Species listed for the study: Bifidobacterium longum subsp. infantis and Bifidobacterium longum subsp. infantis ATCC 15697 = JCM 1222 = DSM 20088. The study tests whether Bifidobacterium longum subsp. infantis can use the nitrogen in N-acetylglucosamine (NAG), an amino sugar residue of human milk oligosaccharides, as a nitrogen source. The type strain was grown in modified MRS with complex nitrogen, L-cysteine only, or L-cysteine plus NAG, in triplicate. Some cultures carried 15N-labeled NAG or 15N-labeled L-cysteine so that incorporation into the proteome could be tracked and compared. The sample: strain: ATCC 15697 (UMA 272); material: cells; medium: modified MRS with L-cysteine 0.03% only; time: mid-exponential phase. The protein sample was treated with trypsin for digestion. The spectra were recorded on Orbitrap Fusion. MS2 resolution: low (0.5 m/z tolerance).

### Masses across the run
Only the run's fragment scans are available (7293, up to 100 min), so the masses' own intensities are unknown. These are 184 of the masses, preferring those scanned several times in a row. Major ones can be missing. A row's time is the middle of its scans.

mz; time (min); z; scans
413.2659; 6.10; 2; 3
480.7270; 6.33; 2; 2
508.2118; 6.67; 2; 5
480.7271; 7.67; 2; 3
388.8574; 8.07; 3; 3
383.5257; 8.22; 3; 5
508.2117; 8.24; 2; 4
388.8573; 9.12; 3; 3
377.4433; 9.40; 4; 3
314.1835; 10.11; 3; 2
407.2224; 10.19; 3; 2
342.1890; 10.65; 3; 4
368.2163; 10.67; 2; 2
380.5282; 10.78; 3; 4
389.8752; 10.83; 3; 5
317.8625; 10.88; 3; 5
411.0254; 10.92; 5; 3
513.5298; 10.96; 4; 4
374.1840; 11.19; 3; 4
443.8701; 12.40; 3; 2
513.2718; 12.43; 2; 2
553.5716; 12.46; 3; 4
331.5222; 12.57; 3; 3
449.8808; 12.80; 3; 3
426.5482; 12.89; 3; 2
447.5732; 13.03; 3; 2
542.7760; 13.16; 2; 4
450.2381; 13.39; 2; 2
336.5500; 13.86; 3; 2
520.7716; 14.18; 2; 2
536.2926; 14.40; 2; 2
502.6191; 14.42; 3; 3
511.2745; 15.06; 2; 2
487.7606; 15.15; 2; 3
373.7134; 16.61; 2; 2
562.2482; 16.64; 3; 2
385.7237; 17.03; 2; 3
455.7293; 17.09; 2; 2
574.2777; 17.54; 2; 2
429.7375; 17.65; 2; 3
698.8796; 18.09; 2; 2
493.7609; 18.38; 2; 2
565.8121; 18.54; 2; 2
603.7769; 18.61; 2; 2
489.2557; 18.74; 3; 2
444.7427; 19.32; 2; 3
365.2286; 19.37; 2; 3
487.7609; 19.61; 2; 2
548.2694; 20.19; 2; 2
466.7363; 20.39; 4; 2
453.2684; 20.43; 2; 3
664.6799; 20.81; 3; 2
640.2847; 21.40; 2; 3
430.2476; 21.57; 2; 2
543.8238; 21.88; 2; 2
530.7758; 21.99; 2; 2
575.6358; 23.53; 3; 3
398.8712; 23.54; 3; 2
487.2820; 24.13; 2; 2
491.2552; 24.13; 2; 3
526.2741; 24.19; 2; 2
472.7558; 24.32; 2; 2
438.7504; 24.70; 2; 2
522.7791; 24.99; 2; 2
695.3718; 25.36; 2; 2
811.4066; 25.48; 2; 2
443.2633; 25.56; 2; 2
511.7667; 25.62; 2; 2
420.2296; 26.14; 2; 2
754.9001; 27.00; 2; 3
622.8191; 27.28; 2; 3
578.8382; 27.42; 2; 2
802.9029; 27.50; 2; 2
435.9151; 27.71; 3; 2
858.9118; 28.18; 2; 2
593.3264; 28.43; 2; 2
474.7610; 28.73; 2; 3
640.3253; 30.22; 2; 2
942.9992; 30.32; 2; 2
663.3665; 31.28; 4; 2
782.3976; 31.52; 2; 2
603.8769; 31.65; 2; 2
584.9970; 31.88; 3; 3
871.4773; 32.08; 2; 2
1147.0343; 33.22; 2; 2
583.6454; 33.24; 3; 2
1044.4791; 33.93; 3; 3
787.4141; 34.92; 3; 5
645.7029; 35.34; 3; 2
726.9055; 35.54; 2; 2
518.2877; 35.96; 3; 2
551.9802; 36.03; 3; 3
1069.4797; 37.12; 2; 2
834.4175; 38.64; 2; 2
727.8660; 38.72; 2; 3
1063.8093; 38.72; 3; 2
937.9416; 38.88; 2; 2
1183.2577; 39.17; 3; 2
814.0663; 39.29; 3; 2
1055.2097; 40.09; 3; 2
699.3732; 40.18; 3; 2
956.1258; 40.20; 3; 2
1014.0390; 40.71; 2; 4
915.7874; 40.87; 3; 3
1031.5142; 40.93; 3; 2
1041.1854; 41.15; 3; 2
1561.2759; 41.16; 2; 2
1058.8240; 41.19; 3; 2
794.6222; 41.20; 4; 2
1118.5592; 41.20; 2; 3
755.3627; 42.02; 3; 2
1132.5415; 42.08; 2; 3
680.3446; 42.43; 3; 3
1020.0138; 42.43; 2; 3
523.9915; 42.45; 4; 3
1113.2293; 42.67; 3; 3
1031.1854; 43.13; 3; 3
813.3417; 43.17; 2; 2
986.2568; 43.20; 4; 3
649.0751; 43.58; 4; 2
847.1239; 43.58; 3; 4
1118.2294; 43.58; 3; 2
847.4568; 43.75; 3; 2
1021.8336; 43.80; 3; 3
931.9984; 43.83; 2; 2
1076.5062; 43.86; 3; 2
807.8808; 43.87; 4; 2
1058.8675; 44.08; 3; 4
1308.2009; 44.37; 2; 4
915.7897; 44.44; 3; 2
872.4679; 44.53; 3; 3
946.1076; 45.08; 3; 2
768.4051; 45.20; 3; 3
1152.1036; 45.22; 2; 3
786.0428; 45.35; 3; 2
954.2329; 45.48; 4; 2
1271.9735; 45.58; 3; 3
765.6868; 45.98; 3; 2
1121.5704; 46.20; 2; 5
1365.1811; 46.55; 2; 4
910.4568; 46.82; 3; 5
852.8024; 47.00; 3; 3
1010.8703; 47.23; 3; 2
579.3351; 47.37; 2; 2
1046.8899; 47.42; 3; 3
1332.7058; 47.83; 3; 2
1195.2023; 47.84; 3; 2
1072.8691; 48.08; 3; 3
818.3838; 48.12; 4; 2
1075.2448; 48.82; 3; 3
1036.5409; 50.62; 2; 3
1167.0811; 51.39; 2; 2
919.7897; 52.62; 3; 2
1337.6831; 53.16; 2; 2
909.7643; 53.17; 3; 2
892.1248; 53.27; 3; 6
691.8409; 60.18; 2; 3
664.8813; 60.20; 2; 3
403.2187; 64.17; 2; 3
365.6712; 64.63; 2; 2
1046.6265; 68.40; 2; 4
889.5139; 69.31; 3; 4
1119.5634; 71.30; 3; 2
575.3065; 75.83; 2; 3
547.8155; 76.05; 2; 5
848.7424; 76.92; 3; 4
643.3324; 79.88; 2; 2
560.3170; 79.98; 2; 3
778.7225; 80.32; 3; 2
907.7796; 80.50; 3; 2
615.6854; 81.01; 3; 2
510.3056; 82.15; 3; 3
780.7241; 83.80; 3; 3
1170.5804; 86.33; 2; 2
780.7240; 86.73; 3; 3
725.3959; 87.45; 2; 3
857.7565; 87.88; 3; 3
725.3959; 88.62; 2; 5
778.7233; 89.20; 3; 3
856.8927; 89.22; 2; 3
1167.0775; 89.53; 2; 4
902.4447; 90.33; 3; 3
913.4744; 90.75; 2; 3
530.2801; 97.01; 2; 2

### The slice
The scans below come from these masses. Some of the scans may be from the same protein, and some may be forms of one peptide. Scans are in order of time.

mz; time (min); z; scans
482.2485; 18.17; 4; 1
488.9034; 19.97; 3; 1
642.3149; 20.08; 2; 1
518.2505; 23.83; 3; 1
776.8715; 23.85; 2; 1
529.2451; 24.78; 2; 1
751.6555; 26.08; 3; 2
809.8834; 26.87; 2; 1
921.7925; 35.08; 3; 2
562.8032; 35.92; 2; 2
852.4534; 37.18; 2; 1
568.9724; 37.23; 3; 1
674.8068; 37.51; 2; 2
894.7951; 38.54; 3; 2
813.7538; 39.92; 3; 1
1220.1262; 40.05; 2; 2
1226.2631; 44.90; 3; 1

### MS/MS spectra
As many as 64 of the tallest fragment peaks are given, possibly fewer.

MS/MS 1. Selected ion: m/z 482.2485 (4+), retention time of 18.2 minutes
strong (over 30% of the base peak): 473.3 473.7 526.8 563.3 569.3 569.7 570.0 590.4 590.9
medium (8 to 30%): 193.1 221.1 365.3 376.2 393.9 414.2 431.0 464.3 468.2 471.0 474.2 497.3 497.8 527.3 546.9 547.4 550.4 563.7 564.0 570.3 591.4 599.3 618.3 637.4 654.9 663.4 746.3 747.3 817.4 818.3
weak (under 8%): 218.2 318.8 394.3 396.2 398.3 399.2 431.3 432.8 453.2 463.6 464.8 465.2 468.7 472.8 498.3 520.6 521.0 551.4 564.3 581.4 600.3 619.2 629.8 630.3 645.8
Top hit: GYKPGDESVEIDRHPVK
Conf.: confident
Alternative assignments: -
From: Elongation factor G (fusA, Q8G5B6)
Ion assignments:
  193.1 a2
  221.1 b2
  318.8 y5++
  376.2 y6++
  432.8 y7++
  497.3 y8++
  526.8 y14+++
  546.9 y9++
  569.3 y15+++
  590.4 y10++
  618.3 b6
  619.2 b6 iso1
  654.9 y11++

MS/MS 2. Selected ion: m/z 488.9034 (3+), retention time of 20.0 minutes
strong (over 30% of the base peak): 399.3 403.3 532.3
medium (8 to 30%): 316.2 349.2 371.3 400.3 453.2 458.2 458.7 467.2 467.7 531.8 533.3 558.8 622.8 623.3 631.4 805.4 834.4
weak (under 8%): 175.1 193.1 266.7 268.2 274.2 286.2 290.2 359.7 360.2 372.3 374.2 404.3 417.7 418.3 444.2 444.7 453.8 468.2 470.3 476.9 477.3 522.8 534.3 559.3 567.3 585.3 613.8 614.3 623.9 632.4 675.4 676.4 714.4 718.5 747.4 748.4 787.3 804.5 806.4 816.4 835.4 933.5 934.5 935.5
Top hit: GYKPGDESVEIDR
Conf.: confident
Alternative assignments: -
From: Elongation factor G (fusA, Q8G5B6)
Ion assignments:
  175.1 y1
  193.1 a2
  290.2 y2
  316.2 y5++
  349.2 b3
  359.7 y6++
  374.2 b7++
  403.3 y3
  404.3 y3 iso1
  417.7 b8++
  458.2 b9-H2O++
  467.2 b9++
  531.8 b10++
  532.3 y4
  533.3 y4 iso1
  558.8 y10++
  622.8 y11++
  631.4 y5
  632.4 y5 iso1
  718.5 y6
  747.4 b7
  748.4 b7 iso1
  816.4 b8-H2O
  834.4 b8
  835.4 b8 iso1
  933.5 b9

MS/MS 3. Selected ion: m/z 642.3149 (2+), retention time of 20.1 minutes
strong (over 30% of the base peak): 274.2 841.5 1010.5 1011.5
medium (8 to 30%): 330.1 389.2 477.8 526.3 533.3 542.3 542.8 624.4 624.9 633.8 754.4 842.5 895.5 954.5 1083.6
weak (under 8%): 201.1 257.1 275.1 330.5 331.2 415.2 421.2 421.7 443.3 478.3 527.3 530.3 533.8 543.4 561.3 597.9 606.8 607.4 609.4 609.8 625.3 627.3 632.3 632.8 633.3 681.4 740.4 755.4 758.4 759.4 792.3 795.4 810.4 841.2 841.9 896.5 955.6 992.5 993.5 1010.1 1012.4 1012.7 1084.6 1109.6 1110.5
Top hit: AEEISDLHDVR
Conf.: confident
Alternative assignments: -
From: Elongation factor G (fusA, Q8G5B6)
Ion assignments:
  201.1 b2
  274.2 y2
  330.1 b3
  389.2 y3
  415.2 a4
  421.2 y7++
  443.3 b4
  477.8 y8++
  526.3 y4
  527.3 y4 iso1
  530.3 b5
  533.3 y9-H2O++
  542.3 y9++
  606.8 y10++
  627.3 b6-H2O
  633.3 precursor-H2O++
  740.4 b7-H2O
  754.4 y6
  755.4 y6 iso1
  758.4 b7
  759.4 b7 iso1
  841.5 y7
  895.5 b8
  896.5 b8 iso1
  954.5 y8
  955.6 y8 iso1
  992.5 b9-H2O
  1010.5 b9
  1011.5 b9 iso1
  1083.6 y9
  1084.6 y9 iso1
  1109.6 b10
  1110.5 b10 iso1

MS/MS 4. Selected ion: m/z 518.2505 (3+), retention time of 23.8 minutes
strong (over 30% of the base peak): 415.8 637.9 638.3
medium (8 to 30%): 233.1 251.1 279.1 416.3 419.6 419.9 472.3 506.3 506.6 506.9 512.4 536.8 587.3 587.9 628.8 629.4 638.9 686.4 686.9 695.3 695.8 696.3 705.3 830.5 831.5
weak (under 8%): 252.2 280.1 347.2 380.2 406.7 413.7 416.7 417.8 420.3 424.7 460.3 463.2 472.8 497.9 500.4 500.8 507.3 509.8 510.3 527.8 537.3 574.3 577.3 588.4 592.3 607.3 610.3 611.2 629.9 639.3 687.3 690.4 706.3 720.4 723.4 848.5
Top hit: YDTTEIPDDLKDK
Conf.: confident
Alternative assignments: -
From: Elongation factor G (fusA, Q8G5B6)
Ion assignments:
  251.1 a2
  279.1 b2
  380.2 b3
  415.8 y7++
  472.3 y8++
  512.4 precursor-H2O+++
  536.8 y9++
  587.3 y10++
  610.3 b5
  611.2 b5 iso1
  637.9 y11++
  705.3 b6-H2O
  706.3 b6-H2O iso1
  723.4 b6
  830.5 y7
  831.5 y7 iso1

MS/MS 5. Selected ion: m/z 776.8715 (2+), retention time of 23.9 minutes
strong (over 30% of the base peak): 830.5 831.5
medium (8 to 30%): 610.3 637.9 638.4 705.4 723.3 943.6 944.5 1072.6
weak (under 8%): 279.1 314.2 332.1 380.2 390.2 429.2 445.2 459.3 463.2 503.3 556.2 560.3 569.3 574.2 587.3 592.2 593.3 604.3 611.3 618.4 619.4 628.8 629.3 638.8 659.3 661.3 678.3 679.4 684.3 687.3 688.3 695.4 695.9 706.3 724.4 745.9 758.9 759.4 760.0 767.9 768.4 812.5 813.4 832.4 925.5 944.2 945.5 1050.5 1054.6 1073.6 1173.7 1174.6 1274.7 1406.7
The same neutral mass as scan 4, at another charge and at about the same time. Shared peaks include scan 4's b2, b3, b5, b6, y7, y10++ and y11++.
Top hit: YDTTEIPDDLKDK
Conf.: confident
Alternative assignments: -
From: Elongation factor G (fusA, Q8G5B6)
Ion assignments:
  279.1 b2
  380.2 b3
  390.2 y3
  463.2 b4-H2O
  503.3 y4
  587.3 y10++
  592.2 b5-H2O
  593.3 b5-H2O iso1
  610.3 b5
  611.3 b5 iso1
  618.4 y5
  619.4 y5 iso1
  628.8 y11-H2O++
  637.9 y11++
  705.4 b6-H2O
  706.3 b6-H2O iso1
  723.3 b6
  724.4 b6 iso1
  767.9 precursor-H2O++
  812.5 y7-H2O
  830.5 y7
  831.5 y7 iso1
  925.5 y8-H2O
  943.6 y8
  1050.5 b9
  1054.6 y9-H2O
  1072.6 y9
  1073.6 y9 iso1
  1173.7 y10
  1174.6 y10 iso1
  1406.7 b12

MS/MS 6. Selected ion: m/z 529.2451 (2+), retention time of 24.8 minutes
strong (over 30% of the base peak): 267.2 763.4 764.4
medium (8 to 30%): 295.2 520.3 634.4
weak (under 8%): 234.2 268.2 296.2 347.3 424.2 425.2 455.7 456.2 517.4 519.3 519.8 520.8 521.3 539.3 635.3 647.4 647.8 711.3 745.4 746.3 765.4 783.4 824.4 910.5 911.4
Top hit: FFEDGDLSK
Conf.: confident
Alternative assignments: -
From: Elongation factor G (fusA, Q8G5B6)
Ion assignments:
  234.2 y2
  267.2 a2
  295.2 b2
  347.3 y3
  424.2 b3
  425.2 b3 iso1
  519.3 y5
  520.3 precursor-H2O++
  539.3 b4
  634.4 y6
  635.3 y6 iso1
  711.3 b6
  745.4 y7-H2O
  763.4 y7
  764.4 y7 iso1
  824.4 b7
  910.5 y8
  911.4 b8

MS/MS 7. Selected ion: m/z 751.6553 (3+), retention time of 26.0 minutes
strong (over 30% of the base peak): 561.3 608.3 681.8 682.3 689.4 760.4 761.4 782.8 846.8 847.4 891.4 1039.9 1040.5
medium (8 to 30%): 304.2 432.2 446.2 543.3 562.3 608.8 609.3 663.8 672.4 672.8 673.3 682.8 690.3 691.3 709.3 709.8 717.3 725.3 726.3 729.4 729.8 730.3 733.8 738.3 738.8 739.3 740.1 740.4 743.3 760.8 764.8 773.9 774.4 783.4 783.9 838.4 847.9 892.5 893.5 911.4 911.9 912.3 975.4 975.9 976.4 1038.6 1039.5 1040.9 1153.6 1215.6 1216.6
Top hit: IGETHDGASTMDFMAQEQER
Conf.: confident
Alternative assignments: -
From: Elongation factor G (fusA, Q8G5B6)
Ion assignments:
  304.2 y2
  432.2 y3
  446.2 y7++
  543.3 y4-H2O
  561.3 y4
  562.3 y4 iso1
  608.3 b12++
  672.4 y5-NH3
  672.8 b13-H2O++
  681.8 b13++
  689.4 y5
  690.3 y5 iso1
  738.3 b14-H2O++
  743.3 y6-NH3
  760.4 y6
  773.9 b15-H2O++
  782.8 b15++
  846.8 b16++
  891.4 y7
  892.5 y7 iso1
  911.4 b17++
  975.4 b18++
  1038.6 y8
  1039.5 y8 iso1
  1039.9 b19++
  1153.6 y9
  1215.6 b12

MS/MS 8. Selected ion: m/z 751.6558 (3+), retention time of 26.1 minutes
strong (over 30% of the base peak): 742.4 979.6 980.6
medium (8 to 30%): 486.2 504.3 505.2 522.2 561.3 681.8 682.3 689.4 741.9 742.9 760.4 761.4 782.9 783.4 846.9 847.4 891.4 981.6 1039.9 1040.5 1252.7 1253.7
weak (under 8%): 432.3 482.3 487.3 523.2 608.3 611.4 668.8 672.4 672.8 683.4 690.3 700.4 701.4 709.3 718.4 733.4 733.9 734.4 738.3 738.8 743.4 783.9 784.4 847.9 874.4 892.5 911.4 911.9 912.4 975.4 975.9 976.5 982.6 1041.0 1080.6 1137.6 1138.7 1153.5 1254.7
Same precursor as scan 7 and at about the same time. Recurring here: scan 7's b18++, b19++, y3, y4, y5, y6, y7 and y9.
Top hit: IGETHDGASTMDFMAQEQER
Conf.: fairly confident
Alternative assignments: -
From: Elongation factor G (fusA, Q8G5B6)
Ion assignments:
  432.3 y3
  561.3 y4
  608.3 b12++
  681.8 b13++
  689.4 y5
  690.3 y5 iso1
  742.4 y6-H2O
  760.4 y6
  761.4 y6 iso1
  782.9 b15++
  846.9 b16++
  874.4 y7-NH3
  891.4 y7
  892.5 y7 iso1
  911.4 b17++
  975.4 b18++
  1039.9 b19++
  1153.5 y9

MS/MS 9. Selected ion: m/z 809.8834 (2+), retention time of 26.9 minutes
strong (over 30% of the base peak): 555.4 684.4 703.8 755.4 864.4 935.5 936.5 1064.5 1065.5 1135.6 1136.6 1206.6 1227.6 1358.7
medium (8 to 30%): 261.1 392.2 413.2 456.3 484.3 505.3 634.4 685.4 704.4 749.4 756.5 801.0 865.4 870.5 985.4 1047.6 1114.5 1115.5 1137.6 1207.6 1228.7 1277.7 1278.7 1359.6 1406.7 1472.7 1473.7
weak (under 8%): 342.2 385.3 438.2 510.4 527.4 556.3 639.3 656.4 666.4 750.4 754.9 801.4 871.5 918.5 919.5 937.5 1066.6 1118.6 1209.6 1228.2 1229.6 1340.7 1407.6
Top hit: LVEAAAEADDELMNK
Conf.: confident
Alternative assignments: -
From: a variant or close relative of Elongation factor G (fusA, Q8G5B6)
Ion assignments:
  261.1 y2
  342.2 b3
  385.3 a4
  392.2 y3
  413.2 b4
  456.3 a5
  484.3 b5
  505.3 y4
  527.4 a6
  555.4 b6
  556.3 b6 iso1
  634.4 y5
  639.3 y12++
  656.4 a7
  666.4 b7-H2O
  684.4 b7
  685.4 b7 iso1
  703.8 y13++
  749.4 y6
  750.4 y6 iso1
  755.4 b8
  756.5 b8 iso1
  801.0 precursor-H2O++
  864.4 y7
  865.4 y7 iso1
  870.5 b9
  871.5 b9 iso1
  918.5 y8-NH3
  935.5 y8
  936.5 y8 iso1
  985.4 b10
  1047.6 y9-NH3
  1064.5 y9
  1065.5 y9 iso1
  1114.5 b11
  1115.5 b11 iso1
  1118.6 y10-NH3
  1135.6 y10
  1136.6 y10 iso1
  1206.6 y11
  1207.6 y11 iso1
  1209.6 b12-H2O
  1227.6 b12
  1277.7 y12
  1278.7 y12 iso1
  1340.7 b13-H2O
  1358.7 b13
  1359.6 b13 iso1
  1406.7 y13
  1407.6 y13 iso1
  1472.7 b14
  1473.7 b14 iso1

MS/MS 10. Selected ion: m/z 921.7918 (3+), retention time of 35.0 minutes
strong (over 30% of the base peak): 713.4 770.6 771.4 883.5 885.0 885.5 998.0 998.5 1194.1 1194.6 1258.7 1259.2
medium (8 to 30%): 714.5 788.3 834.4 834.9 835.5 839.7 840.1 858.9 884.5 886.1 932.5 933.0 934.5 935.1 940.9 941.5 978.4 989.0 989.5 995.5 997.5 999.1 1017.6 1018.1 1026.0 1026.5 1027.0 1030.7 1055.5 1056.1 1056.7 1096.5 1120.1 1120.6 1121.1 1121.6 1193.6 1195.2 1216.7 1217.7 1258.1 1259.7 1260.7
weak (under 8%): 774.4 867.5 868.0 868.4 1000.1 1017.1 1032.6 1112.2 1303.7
Top hit: TFEFENQVTGGHISGEFIGPIEAGVK
Conf.: confident
Alternative assignments: -
From: a variant or close relative of Elongation factor G (fusA, Q8G5B6)
Ion assignments:
  713.4 y7
  714.5 y7 iso1
  770.6 y8
  771.4 y8 iso1
  774.4 b14++
  834.4 y17++
  867.5 b16++
  868.4 a7
  883.5 y9
  884.5 y9 iso1
  885.0 y18++
  934.5 y19++
  940.9 b17++
  978.4 b8-NH3
  995.5 b8
  997.5 b18++
  998.5 y20++
  1017.1 b19-H2O++
  1026.0 b19++
  1030.7 y10
  1055.5 y21++
  1096.5 b9
  1120.1 y22++
  1193.6 y23++ or b11-NH3
  1216.7 y12
  1217.7 y12 iso1
  1258.1 y24++
  1303.7 y13

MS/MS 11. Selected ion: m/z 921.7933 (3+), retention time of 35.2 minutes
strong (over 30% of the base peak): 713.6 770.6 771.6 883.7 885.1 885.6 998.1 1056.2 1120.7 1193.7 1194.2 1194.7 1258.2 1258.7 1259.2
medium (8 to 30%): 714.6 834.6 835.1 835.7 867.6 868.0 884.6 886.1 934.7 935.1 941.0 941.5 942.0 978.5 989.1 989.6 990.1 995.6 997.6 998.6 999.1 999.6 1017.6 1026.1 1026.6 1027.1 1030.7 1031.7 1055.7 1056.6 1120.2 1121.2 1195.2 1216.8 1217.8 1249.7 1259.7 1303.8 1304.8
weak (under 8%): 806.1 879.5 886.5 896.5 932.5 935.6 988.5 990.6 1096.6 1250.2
The same precursor as scan 10 and at about the same time. Shared peaks include that scan's y13, y17++, y18++, y19++, y20++, y21++, y22++ and y24++.
Top hit: TFEFENQVTGGHISGEFIGPIEAGVK
Conf.: confident
Alternative assignments: -
From: a variant or close relative of Elongation factor G (fusA, Q8G5B6)
Ion assignments:
  713.6 y7
  714.6 y7 iso1
  770.6 y8
  771.6 y8 iso1
  806.1 y16++
  834.6 y17++
  867.6 b16++
  879.5 b7-NH3
  883.7 y9
  884.6 y9 iso1
  885.1 y18++
  896.5 b7
  934.7 y19++
  941.0 b17++
  978.5 b8-NH3
  988.5 b18-H2O++
  995.6 b8
  997.6 b18++
  998.6 y20++
  1026.1 b19++
  1030.7 y10
  1031.7 y10 iso1
  1055.7 y21++
  1096.6 b9
  1120.2 y22++
  1193.7 y23++
  1216.8 y12
  1217.8 y12 iso1
  1258.2 y24++
  1303.8 y13
  1304.8 y13 iso1

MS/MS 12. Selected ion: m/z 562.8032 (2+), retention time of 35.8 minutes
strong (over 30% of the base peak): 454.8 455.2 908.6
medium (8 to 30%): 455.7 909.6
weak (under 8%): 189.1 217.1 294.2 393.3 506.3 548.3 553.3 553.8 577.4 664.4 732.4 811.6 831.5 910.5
Top hit: TDPFSALVFK
Conf.: confident
Alternative assignments: -
From: a variant or close relative of Elongation factor G (fusA, Q8G5B6)
Ion assignments:
  189.1 a2
  217.1 b2
  294.2 y2
  393.3 y3
  454.8 y8++
  506.3 y4
  548.3 b5
  664.4 y6
  732.4 b7
  831.5 b8
  908.6 y8
  909.6 y8 iso1

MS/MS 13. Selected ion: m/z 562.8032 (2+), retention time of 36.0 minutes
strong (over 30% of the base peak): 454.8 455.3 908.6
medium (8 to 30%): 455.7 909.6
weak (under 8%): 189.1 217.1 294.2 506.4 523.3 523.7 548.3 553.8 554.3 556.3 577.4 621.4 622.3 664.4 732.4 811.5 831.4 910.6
The same precursor as scan 12 and at about the same time. The peaks in common include scan 12's b5, b7, b8, y2, y4, y6, y8 and y8++.
Top hit: TDPFSALVFK
Conf.: confident
Alternative assignments: -
From: a variant or close relative of Elongation factor G (fusA, Q8G5B6)
Ion assignments:
  189.1 a2
  217.1 b2
  294.2 y2
  454.8 y8++
  506.4 y4
  548.3 b5
  664.4 y6
  732.4 b7
  831.4 b8
  908.6 y8
  909.6 y8 iso1

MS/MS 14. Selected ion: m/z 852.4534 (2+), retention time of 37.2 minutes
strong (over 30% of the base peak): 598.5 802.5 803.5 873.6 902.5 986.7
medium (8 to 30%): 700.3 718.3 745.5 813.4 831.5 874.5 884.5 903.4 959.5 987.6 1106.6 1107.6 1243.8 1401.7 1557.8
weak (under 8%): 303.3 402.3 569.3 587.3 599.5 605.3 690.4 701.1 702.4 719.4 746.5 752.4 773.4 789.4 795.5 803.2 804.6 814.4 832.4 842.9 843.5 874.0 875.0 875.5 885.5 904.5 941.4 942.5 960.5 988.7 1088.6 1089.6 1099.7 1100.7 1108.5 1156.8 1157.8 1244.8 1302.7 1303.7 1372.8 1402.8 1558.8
Top hit: EAMESGILAGFPVVGVK
Conf.: confident
Alternative assignments: -
From: a variant or close relative of Elongation factor G (fusA, Q8G5B6)
Ion assignments:
  303.3 y3
  402.3 y4
  587.3 b6-H2O
  598.5 y6
  599.5 y6 iso1
  605.3 b6
  690.4 a7
  700.3 b7-H2O
  701.1 b7-H2O iso1
  718.3 b7
  719.4 b7 iso1
  745.5 y7
  746.5 y7 iso1
  752.4 y15++
  802.5 y8
  813.4 b8-H2O
  831.5 b8
  832.4 b8 iso1
  843.5 precursor-H2O++
  873.6 y9
  884.5 b9-H2O
  902.5 b9
  903.4 b9 iso1
  941.4 b10-H2O
  959.5 b10
  960.5 b10 iso1
  986.7 y10
  987.6 y10 iso1
  1088.6 b11-H2O
  1099.7 y11
  1100.7 y11 iso1
  1106.6 b11
  1107.6 b11 iso1
  1156.8 y12
  1157.8 y12 iso1
  1243.8 y13
  1244.8 y13 iso1
  1302.7 b13
  1303.7 b13 iso1
  1372.8 y14
  1401.7 b14
  1402.8 b14 iso1
  1557.8 b16
  1558.8 b16 iso1

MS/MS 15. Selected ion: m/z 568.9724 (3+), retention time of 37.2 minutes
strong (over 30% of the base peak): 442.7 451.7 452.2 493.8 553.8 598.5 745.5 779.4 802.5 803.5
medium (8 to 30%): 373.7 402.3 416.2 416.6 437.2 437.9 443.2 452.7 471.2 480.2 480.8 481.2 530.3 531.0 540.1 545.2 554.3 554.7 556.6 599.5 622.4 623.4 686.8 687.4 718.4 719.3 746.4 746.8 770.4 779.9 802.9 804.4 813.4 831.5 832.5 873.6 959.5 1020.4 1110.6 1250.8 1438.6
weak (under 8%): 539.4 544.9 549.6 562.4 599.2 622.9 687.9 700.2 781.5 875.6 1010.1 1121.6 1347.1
Top hit: EAMESGILAGFPVVGVK isolated at M+1
Conf.: confident
Alternative assignments: -
From: a variant or close relative of Elongation factor G (fusA, Q8G5B6)
Ion assignments:
  402.3 y4
  416.2 b8++
  437.2 y9++
  442.7 b9-H2O++
  443.2 b4-H2O
  451.7 b9++
  480.2 b10++
  493.8 y10++
  530.3 b5-H2O
  544.9 b11-H2O++
  553.8 b11++
  598.5 y6
  622.4 y13++
  686.8 y14++
  700.2 b7-H2O
  718.4 b7
  719.3 b7 iso1
  745.5 y7
  746.4 y7 iso1
  770.4 b16-H2O++
  779.4 b16++
  802.5 y8
  813.4 b8-H2O
  831.5 b8
  832.5 b8 iso1
  873.6 y9
  959.5 b10

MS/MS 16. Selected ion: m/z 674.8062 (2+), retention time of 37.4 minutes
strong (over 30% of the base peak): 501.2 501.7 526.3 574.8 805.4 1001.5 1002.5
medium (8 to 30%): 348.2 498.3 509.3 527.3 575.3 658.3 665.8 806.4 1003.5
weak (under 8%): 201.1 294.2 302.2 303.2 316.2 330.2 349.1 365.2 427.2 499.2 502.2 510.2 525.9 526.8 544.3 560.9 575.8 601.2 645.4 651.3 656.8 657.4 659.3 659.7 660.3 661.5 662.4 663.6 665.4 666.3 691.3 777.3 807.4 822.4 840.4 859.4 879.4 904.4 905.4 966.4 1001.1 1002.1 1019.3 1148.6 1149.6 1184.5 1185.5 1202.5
Top hit: EAFPVFC[+45.9877]GSAFK
Conf.: fairly confident
Alternative assignments: -
From: a variant or close relative of Elongation factor G (fusA, Q8G5B6)
Ion assignments:
  201.1 b2
  294.2 y2
  330.2 b3-H2O
  348.2 b3
  365.2 y3
  427.2 b4-H2O
  501.2 y9++
  509.3 y5
  510.2 y5 iso1
  526.3 b5-H2O
  544.3 b5
  574.8 y10++
  658.3 y6
  659.3 y6 iso1
  665.8 precursor-H2O++
  691.3 b6
  805.4 y7
  806.4 y7 iso1
  822.4 b7-H2O
  840.4 b7
  879.4 b8-H2O
  904.4 y8
  905.4 y8 iso1
  966.4 b9-H2O
  1001.5 y9
  1148.6 y10
  1149.6 y10 iso1
  1184.5 b11-H2O
  1185.5 b11-NH3

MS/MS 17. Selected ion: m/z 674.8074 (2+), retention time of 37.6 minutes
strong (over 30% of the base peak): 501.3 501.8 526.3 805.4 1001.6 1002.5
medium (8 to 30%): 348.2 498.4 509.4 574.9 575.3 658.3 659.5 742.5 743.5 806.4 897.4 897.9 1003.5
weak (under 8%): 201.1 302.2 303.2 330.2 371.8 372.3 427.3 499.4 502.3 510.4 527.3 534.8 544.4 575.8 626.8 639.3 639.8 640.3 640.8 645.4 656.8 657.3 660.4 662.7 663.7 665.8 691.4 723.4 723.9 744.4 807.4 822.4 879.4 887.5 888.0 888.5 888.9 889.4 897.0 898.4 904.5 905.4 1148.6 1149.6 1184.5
The same precursor as scan 16 and at about the same time. Shared peaks include that scan's y5, y6, y7, y8, y9, y9++, y10 and y10++.
Top hit: EAFPVFC[+45.9877]GSAFK
Conf.: fairly confident
Alternative assignments: -
From: a variant or close relative of Elongation factor G (fusA, Q8G5B6)
Ion assignments:
  201.1 b2
  330.2 b3-H2O
  348.2 b3
  427.3 b4-H2O
  501.3 y9++
  509.4 y5
  510.4 y5 iso1
  526.3 b5-H2O
  544.4 b5
  574.9 y10++
  640.3 y6-H2O
  658.3 y6
  659.5 y6 iso1
  665.8 precursor-H2O++
  691.4 b6
  805.4 y7
  806.4 y7 iso1
  822.4 b7-H2O
  879.4 b8-H2O
  887.5 y8-NH3
  897.4 b8
  904.5 y8
  905.4 y8 iso1
  1001.6 y9
  1002.5 y9 iso1
  1148.6 y10
  1149.6 y10 iso1
  1184.5 b11-H2O

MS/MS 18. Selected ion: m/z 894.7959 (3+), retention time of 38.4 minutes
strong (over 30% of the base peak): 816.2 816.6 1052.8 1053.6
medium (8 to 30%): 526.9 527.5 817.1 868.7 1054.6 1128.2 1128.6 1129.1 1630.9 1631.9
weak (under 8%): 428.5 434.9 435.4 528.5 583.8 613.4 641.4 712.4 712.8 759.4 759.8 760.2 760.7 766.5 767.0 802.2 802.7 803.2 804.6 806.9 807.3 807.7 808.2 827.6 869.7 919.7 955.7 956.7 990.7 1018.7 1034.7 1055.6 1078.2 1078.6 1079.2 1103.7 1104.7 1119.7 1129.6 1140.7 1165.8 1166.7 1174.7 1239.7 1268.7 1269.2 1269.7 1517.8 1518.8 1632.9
Top hit: DKGVQPMLDGVVDYLPSPEDVPAIK
Conf.: confident
Alternative assignments: -
From: Elongation factor G (fusA, Q8G5B6)
Ion assignments:
  428.5 y4
  434.9 y8++
  526.9 y10++
  527.5 y5
  759.8 b14++
  816.2 b15++
  868.7 y8
  955.7 y9
  956.7 y9 iso1
  1052.8 y10
  1053.6 y10 iso1
  1078.2 y20++
  1128.2 b21++
  1140.7 b11
  1165.8 y11
  1166.7 y11 iso1
  1239.7 b12
  1268.7 b24++
  1517.8 b14
  1518.8 b14 iso1
  1630.9 b15
  1631.9 b15 iso1

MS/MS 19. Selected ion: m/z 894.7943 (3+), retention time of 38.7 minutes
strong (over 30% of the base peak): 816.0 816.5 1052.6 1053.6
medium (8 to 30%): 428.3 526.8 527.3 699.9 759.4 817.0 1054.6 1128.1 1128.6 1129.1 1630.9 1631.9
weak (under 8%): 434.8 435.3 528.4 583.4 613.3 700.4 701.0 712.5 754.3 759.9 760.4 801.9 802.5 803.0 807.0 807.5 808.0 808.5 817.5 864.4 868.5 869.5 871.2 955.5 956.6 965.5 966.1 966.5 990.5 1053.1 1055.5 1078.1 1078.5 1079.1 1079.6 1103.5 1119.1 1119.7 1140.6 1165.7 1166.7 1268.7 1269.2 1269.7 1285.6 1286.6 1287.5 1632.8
Same precursor as scan 18 and at about the same time. Shared peaks include scan 18's y5, y8, y8++, y9, y10, y10++, y11 and y20++.
Top hit: DKGVQPMLDGVVDYLPSPEDVPAIK
Conf.: fairly confident
Alternative assignments: -
From: Elongation factor G (fusA, Q8G5B6)
Ion assignments:
  428.3 y4
  434.8 y8++
  526.8 y10++
  527.3 y5
  583.4 y11++
  759.4 b14++
  807.0 b15-H2O++
  816.0 b15++
  864.4 b16++
  868.5 y8
  955.5 y9
  1052.6 y10
  1078.1 y20++
  1119.1 b21-H2O++
  1128.1 b21++
  1140.6 b11
  1165.7 y11
  1166.7 y11 iso1
  1268.7 b24++
  1630.9 b15
  1631.9 b15 iso1

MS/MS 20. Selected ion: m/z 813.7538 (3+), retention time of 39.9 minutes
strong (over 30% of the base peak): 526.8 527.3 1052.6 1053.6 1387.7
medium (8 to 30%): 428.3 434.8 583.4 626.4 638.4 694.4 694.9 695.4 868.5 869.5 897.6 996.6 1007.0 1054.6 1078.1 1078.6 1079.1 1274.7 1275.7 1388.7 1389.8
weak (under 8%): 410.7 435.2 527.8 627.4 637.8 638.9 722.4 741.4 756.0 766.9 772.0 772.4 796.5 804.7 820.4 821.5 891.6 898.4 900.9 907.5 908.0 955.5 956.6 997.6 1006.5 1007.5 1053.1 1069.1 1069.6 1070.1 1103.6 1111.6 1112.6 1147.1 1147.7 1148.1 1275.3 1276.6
Relative to scan 19, the neutral mass is about 243.12 Da lighter. The peaks in common include scan 19's y5, y8, y8++, y9, y10, y10++, y11++ and y20++. Moved by the same mass, divided by the ion's charge: scan 19's b11 to 897.6 (b9 here), b14++ to 637.8 (b12++ here), b15 to 1387.7 (b13 here), b15++ to 694.4 (b13++ here), b21++ to 1006.5 (b19++ here).
Top hit: GVQPMLDGVVDYLPSPEDVPAIK
Conf.: confident
Alternative assignments: -
From: Elongation factor G (fusA, Q8G5B6)
Ion assignments:
  428.3 y4
  434.8 y8++
  526.8 y10++
  527.3 y5
  583.4 y11++
  626.4 b6
  627.4 b6 iso1
  637.8 b12++
  694.4 b13++
  722.4 y13++
  741.4 b7
  772.0 y14++
  868.5 y8
  897.6 b9
  898.4 b9 iso1
  907.5 y17++
  955.5 y9
  956.6 y9 iso1
  996.6 b10
  1006.5 b19++
  1052.6 y10
  1069.1 y20-H2O++
  1078.1 y20++
  1111.6 b11
  1112.6 b11 iso1
  1147.1 b22++
  1274.7 b12
  1387.7 b13
  1388.7 b13 iso1

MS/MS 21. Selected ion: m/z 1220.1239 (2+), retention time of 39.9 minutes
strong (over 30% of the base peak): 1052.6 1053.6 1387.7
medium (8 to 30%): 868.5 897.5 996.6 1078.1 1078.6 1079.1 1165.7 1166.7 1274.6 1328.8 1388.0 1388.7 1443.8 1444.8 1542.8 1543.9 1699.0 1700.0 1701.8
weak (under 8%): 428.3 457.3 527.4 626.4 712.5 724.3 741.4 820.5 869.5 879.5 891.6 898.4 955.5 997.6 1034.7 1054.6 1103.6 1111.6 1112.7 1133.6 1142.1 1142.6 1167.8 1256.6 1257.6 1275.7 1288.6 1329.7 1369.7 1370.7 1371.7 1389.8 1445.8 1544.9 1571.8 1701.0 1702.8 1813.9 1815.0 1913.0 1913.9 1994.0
The same neutral mass as scan 20, in a different charge state and at about the same time. Recurring here: scan 20's b12, b13, y4, y5, y8, y9, y10 and y20++.
Top hit: GVQPMLDGVVDYLPSPEDVPAIK
Conf.: confident
Alternative assignments: -
From: Elongation factor G (fusA, Q8G5B6)
Ion assignments:
  428.3 y4
  527.4 y5
  626.4 b6
  724.3 b7-NH3
  741.4 b7
  868.5 y8
  879.5 b9-H2O
  897.5 b9
  898.4 b9 iso1
  955.5 y9
  996.6 b10
  997.6 b10 iso1
  1034.7 y10-H2O
  1052.6 y10
  1053.6 y10 iso1
  1078.1 y20++
  1111.6 b11
  1112.7 b11 iso1
  1142.1 y21++
  1165.7 y11
  1166.7 y11 iso1
  1256.6 b12-H2O
  1274.6 b12
  1275.7 b12 iso1
  1328.8 y12
  1329.7 y12 iso1
  1369.7 b13-H2O
  1387.7 b13
  1443.8 y13
  1444.8 y13 iso1
  1542.8 y14
  1543.9 y14 iso1
  1571.8 b15
  1699.0 y16
  1700.0 y16 iso1
  1813.9 y17
  1815.0 y17 iso1
  1913.0 b18
  1913.9 b18 iso1
  1994.0 b19-H2O

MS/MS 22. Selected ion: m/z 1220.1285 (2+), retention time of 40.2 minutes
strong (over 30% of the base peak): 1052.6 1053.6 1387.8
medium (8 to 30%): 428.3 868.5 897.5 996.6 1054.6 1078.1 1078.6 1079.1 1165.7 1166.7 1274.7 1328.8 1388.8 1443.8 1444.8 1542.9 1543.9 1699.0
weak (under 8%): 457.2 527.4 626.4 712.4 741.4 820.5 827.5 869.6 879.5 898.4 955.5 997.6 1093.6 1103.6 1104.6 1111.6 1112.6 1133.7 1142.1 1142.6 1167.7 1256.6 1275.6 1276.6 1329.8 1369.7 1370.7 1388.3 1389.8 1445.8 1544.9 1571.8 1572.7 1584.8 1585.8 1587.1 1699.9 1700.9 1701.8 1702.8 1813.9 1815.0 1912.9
Same neutral mass as scan 20, at another charge and at about the same time. The peaks in common include that scan's b12, b13, y4, y5, y8, y9, y10 and y20++.
Top hit: GVQPMLDGVVDYLPSPEDVPAIK
Conf.: confident
Alternative assignments: -
From: Elongation factor G (fusA, Q8G5B6)
Ion assignments:
  428.3 y4
  527.4 y5
  626.4 b6
  741.4 b7
  868.5 y8
  879.5 b9-H2O
  897.5 b9
  898.4 b9 iso1
  955.5 y9
  996.6 b10
  997.6 b10 iso1
  1052.6 y10
  1053.6 y10 iso1
  1078.1 y20++
  1093.6 b11-H2O
  1111.6 b11
  1112.6 b11 iso1
  1142.1 y21++
  1165.7 y11
  1166.7 y11 iso1
  1256.6 b12-H2O
  1274.7 b12
  1275.6 b12 iso1
  1328.8 y12
  1329.8 y12 iso1
  1369.7 b13-H2O
  1387.8 b13
  1443.8 y13
  1444.8 y13 iso1
  1542.9 y14
  1543.9 y14 iso1
  1571.8 b15
  1572.7 b15 iso1
  1699.0 y16
  1699.9 y16 iso1
  1813.9 y17
  1815.0 y17 iso1
  1912.9 b18

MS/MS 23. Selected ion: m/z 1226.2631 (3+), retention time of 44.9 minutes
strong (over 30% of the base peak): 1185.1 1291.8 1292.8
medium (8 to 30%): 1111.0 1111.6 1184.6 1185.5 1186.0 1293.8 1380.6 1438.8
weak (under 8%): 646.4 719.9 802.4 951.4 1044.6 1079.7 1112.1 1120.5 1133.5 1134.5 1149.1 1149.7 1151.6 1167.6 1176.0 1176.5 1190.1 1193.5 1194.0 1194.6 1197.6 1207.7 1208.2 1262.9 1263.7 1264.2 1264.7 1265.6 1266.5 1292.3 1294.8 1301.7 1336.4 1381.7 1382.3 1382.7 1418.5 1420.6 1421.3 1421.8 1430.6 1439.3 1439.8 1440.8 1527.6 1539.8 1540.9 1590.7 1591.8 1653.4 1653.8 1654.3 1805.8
Top hit: NVTTGDTLC[+45.9877]SINDPITLDSMTFPDPVIQVAVEPK
Conf.: fairly confident
Alternative assignments: -
From: a variant or close relative of Elongation factor G (fusA, Q8G5B6)
Ion assignments:
  646.4 y12++
  719.9 y13++
  802.4 b8
  951.4 b9
  1079.7 y10
  1111.0 b21-H2O++
  1133.5 b11-H2O
  1149.1 y21++
  1151.6 b11
  1184.6 b22-H2O++
  1193.5 b22++
  1263.7 y23++
  1265.6 b12
  1266.5 b12 iso1
  1291.8 y12
  1380.6 b13
  1381.7 b13 iso1
  1438.8 y13
  1539.8 y14
  1540.9 y14 iso1
  1590.7 b15
  1591.8 b15 iso1

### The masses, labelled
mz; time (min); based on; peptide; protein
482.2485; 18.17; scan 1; GYKPGDESVEIDRHPVK; fusA
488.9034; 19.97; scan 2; GYKPGDESVEIDR; fusA
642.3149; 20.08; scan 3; AEEISDLHDVR; fusA
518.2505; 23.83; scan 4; YDTTEIPDDLKDK; fusA
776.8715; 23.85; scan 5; YDTTEIPDDLKDK; fusA
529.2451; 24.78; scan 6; FFEDGDLSK; fusA
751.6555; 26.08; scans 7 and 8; IGETHDGASTMDFMAQEQER; fusA
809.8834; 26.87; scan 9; LVEAAAEADDELMNK; a variant or close relative of fusA
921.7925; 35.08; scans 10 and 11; TFEFENQVTGGHISGEFIGPIEAGVK; a variant or close relative of fusA
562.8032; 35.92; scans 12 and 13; TDPFSALVFK; a variant or close relative of fusA
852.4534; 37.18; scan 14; EAMESGILAGFPVVGVK; a variant or close relative of fusA
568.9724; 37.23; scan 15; EAMESGILAGFPVVGVK isolated at M+1; a variant or close relative of fusA
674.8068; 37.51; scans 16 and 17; EAFPVFC[+45.9877]GSAFK; a variant or close relative of fusA
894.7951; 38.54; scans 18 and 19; DKGVQPMLDGVVDYLPSPEDVPAIK; fusA
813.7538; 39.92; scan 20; GVQPMLDGVVDYLPSPEDVPAIK; fusA
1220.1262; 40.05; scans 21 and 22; GVQPMLDGVVDYLPSPEDVPAIK; fusA
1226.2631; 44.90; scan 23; NVTTGDTLC[+45.9877]SINDPITLDSMTFPDPVIQVAVEPK; a variant or close relative of fusA

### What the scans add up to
- Scans 1, 2, 3, 4, 5, 6, 7, 8, 9, 10, 11, 12, 13, 14, 15, 16, 17, 18, 19, 20, 21, 22 and 23: 14 peptides of Elongation factor G (fusA, Q8G5B6) or of its close relatives.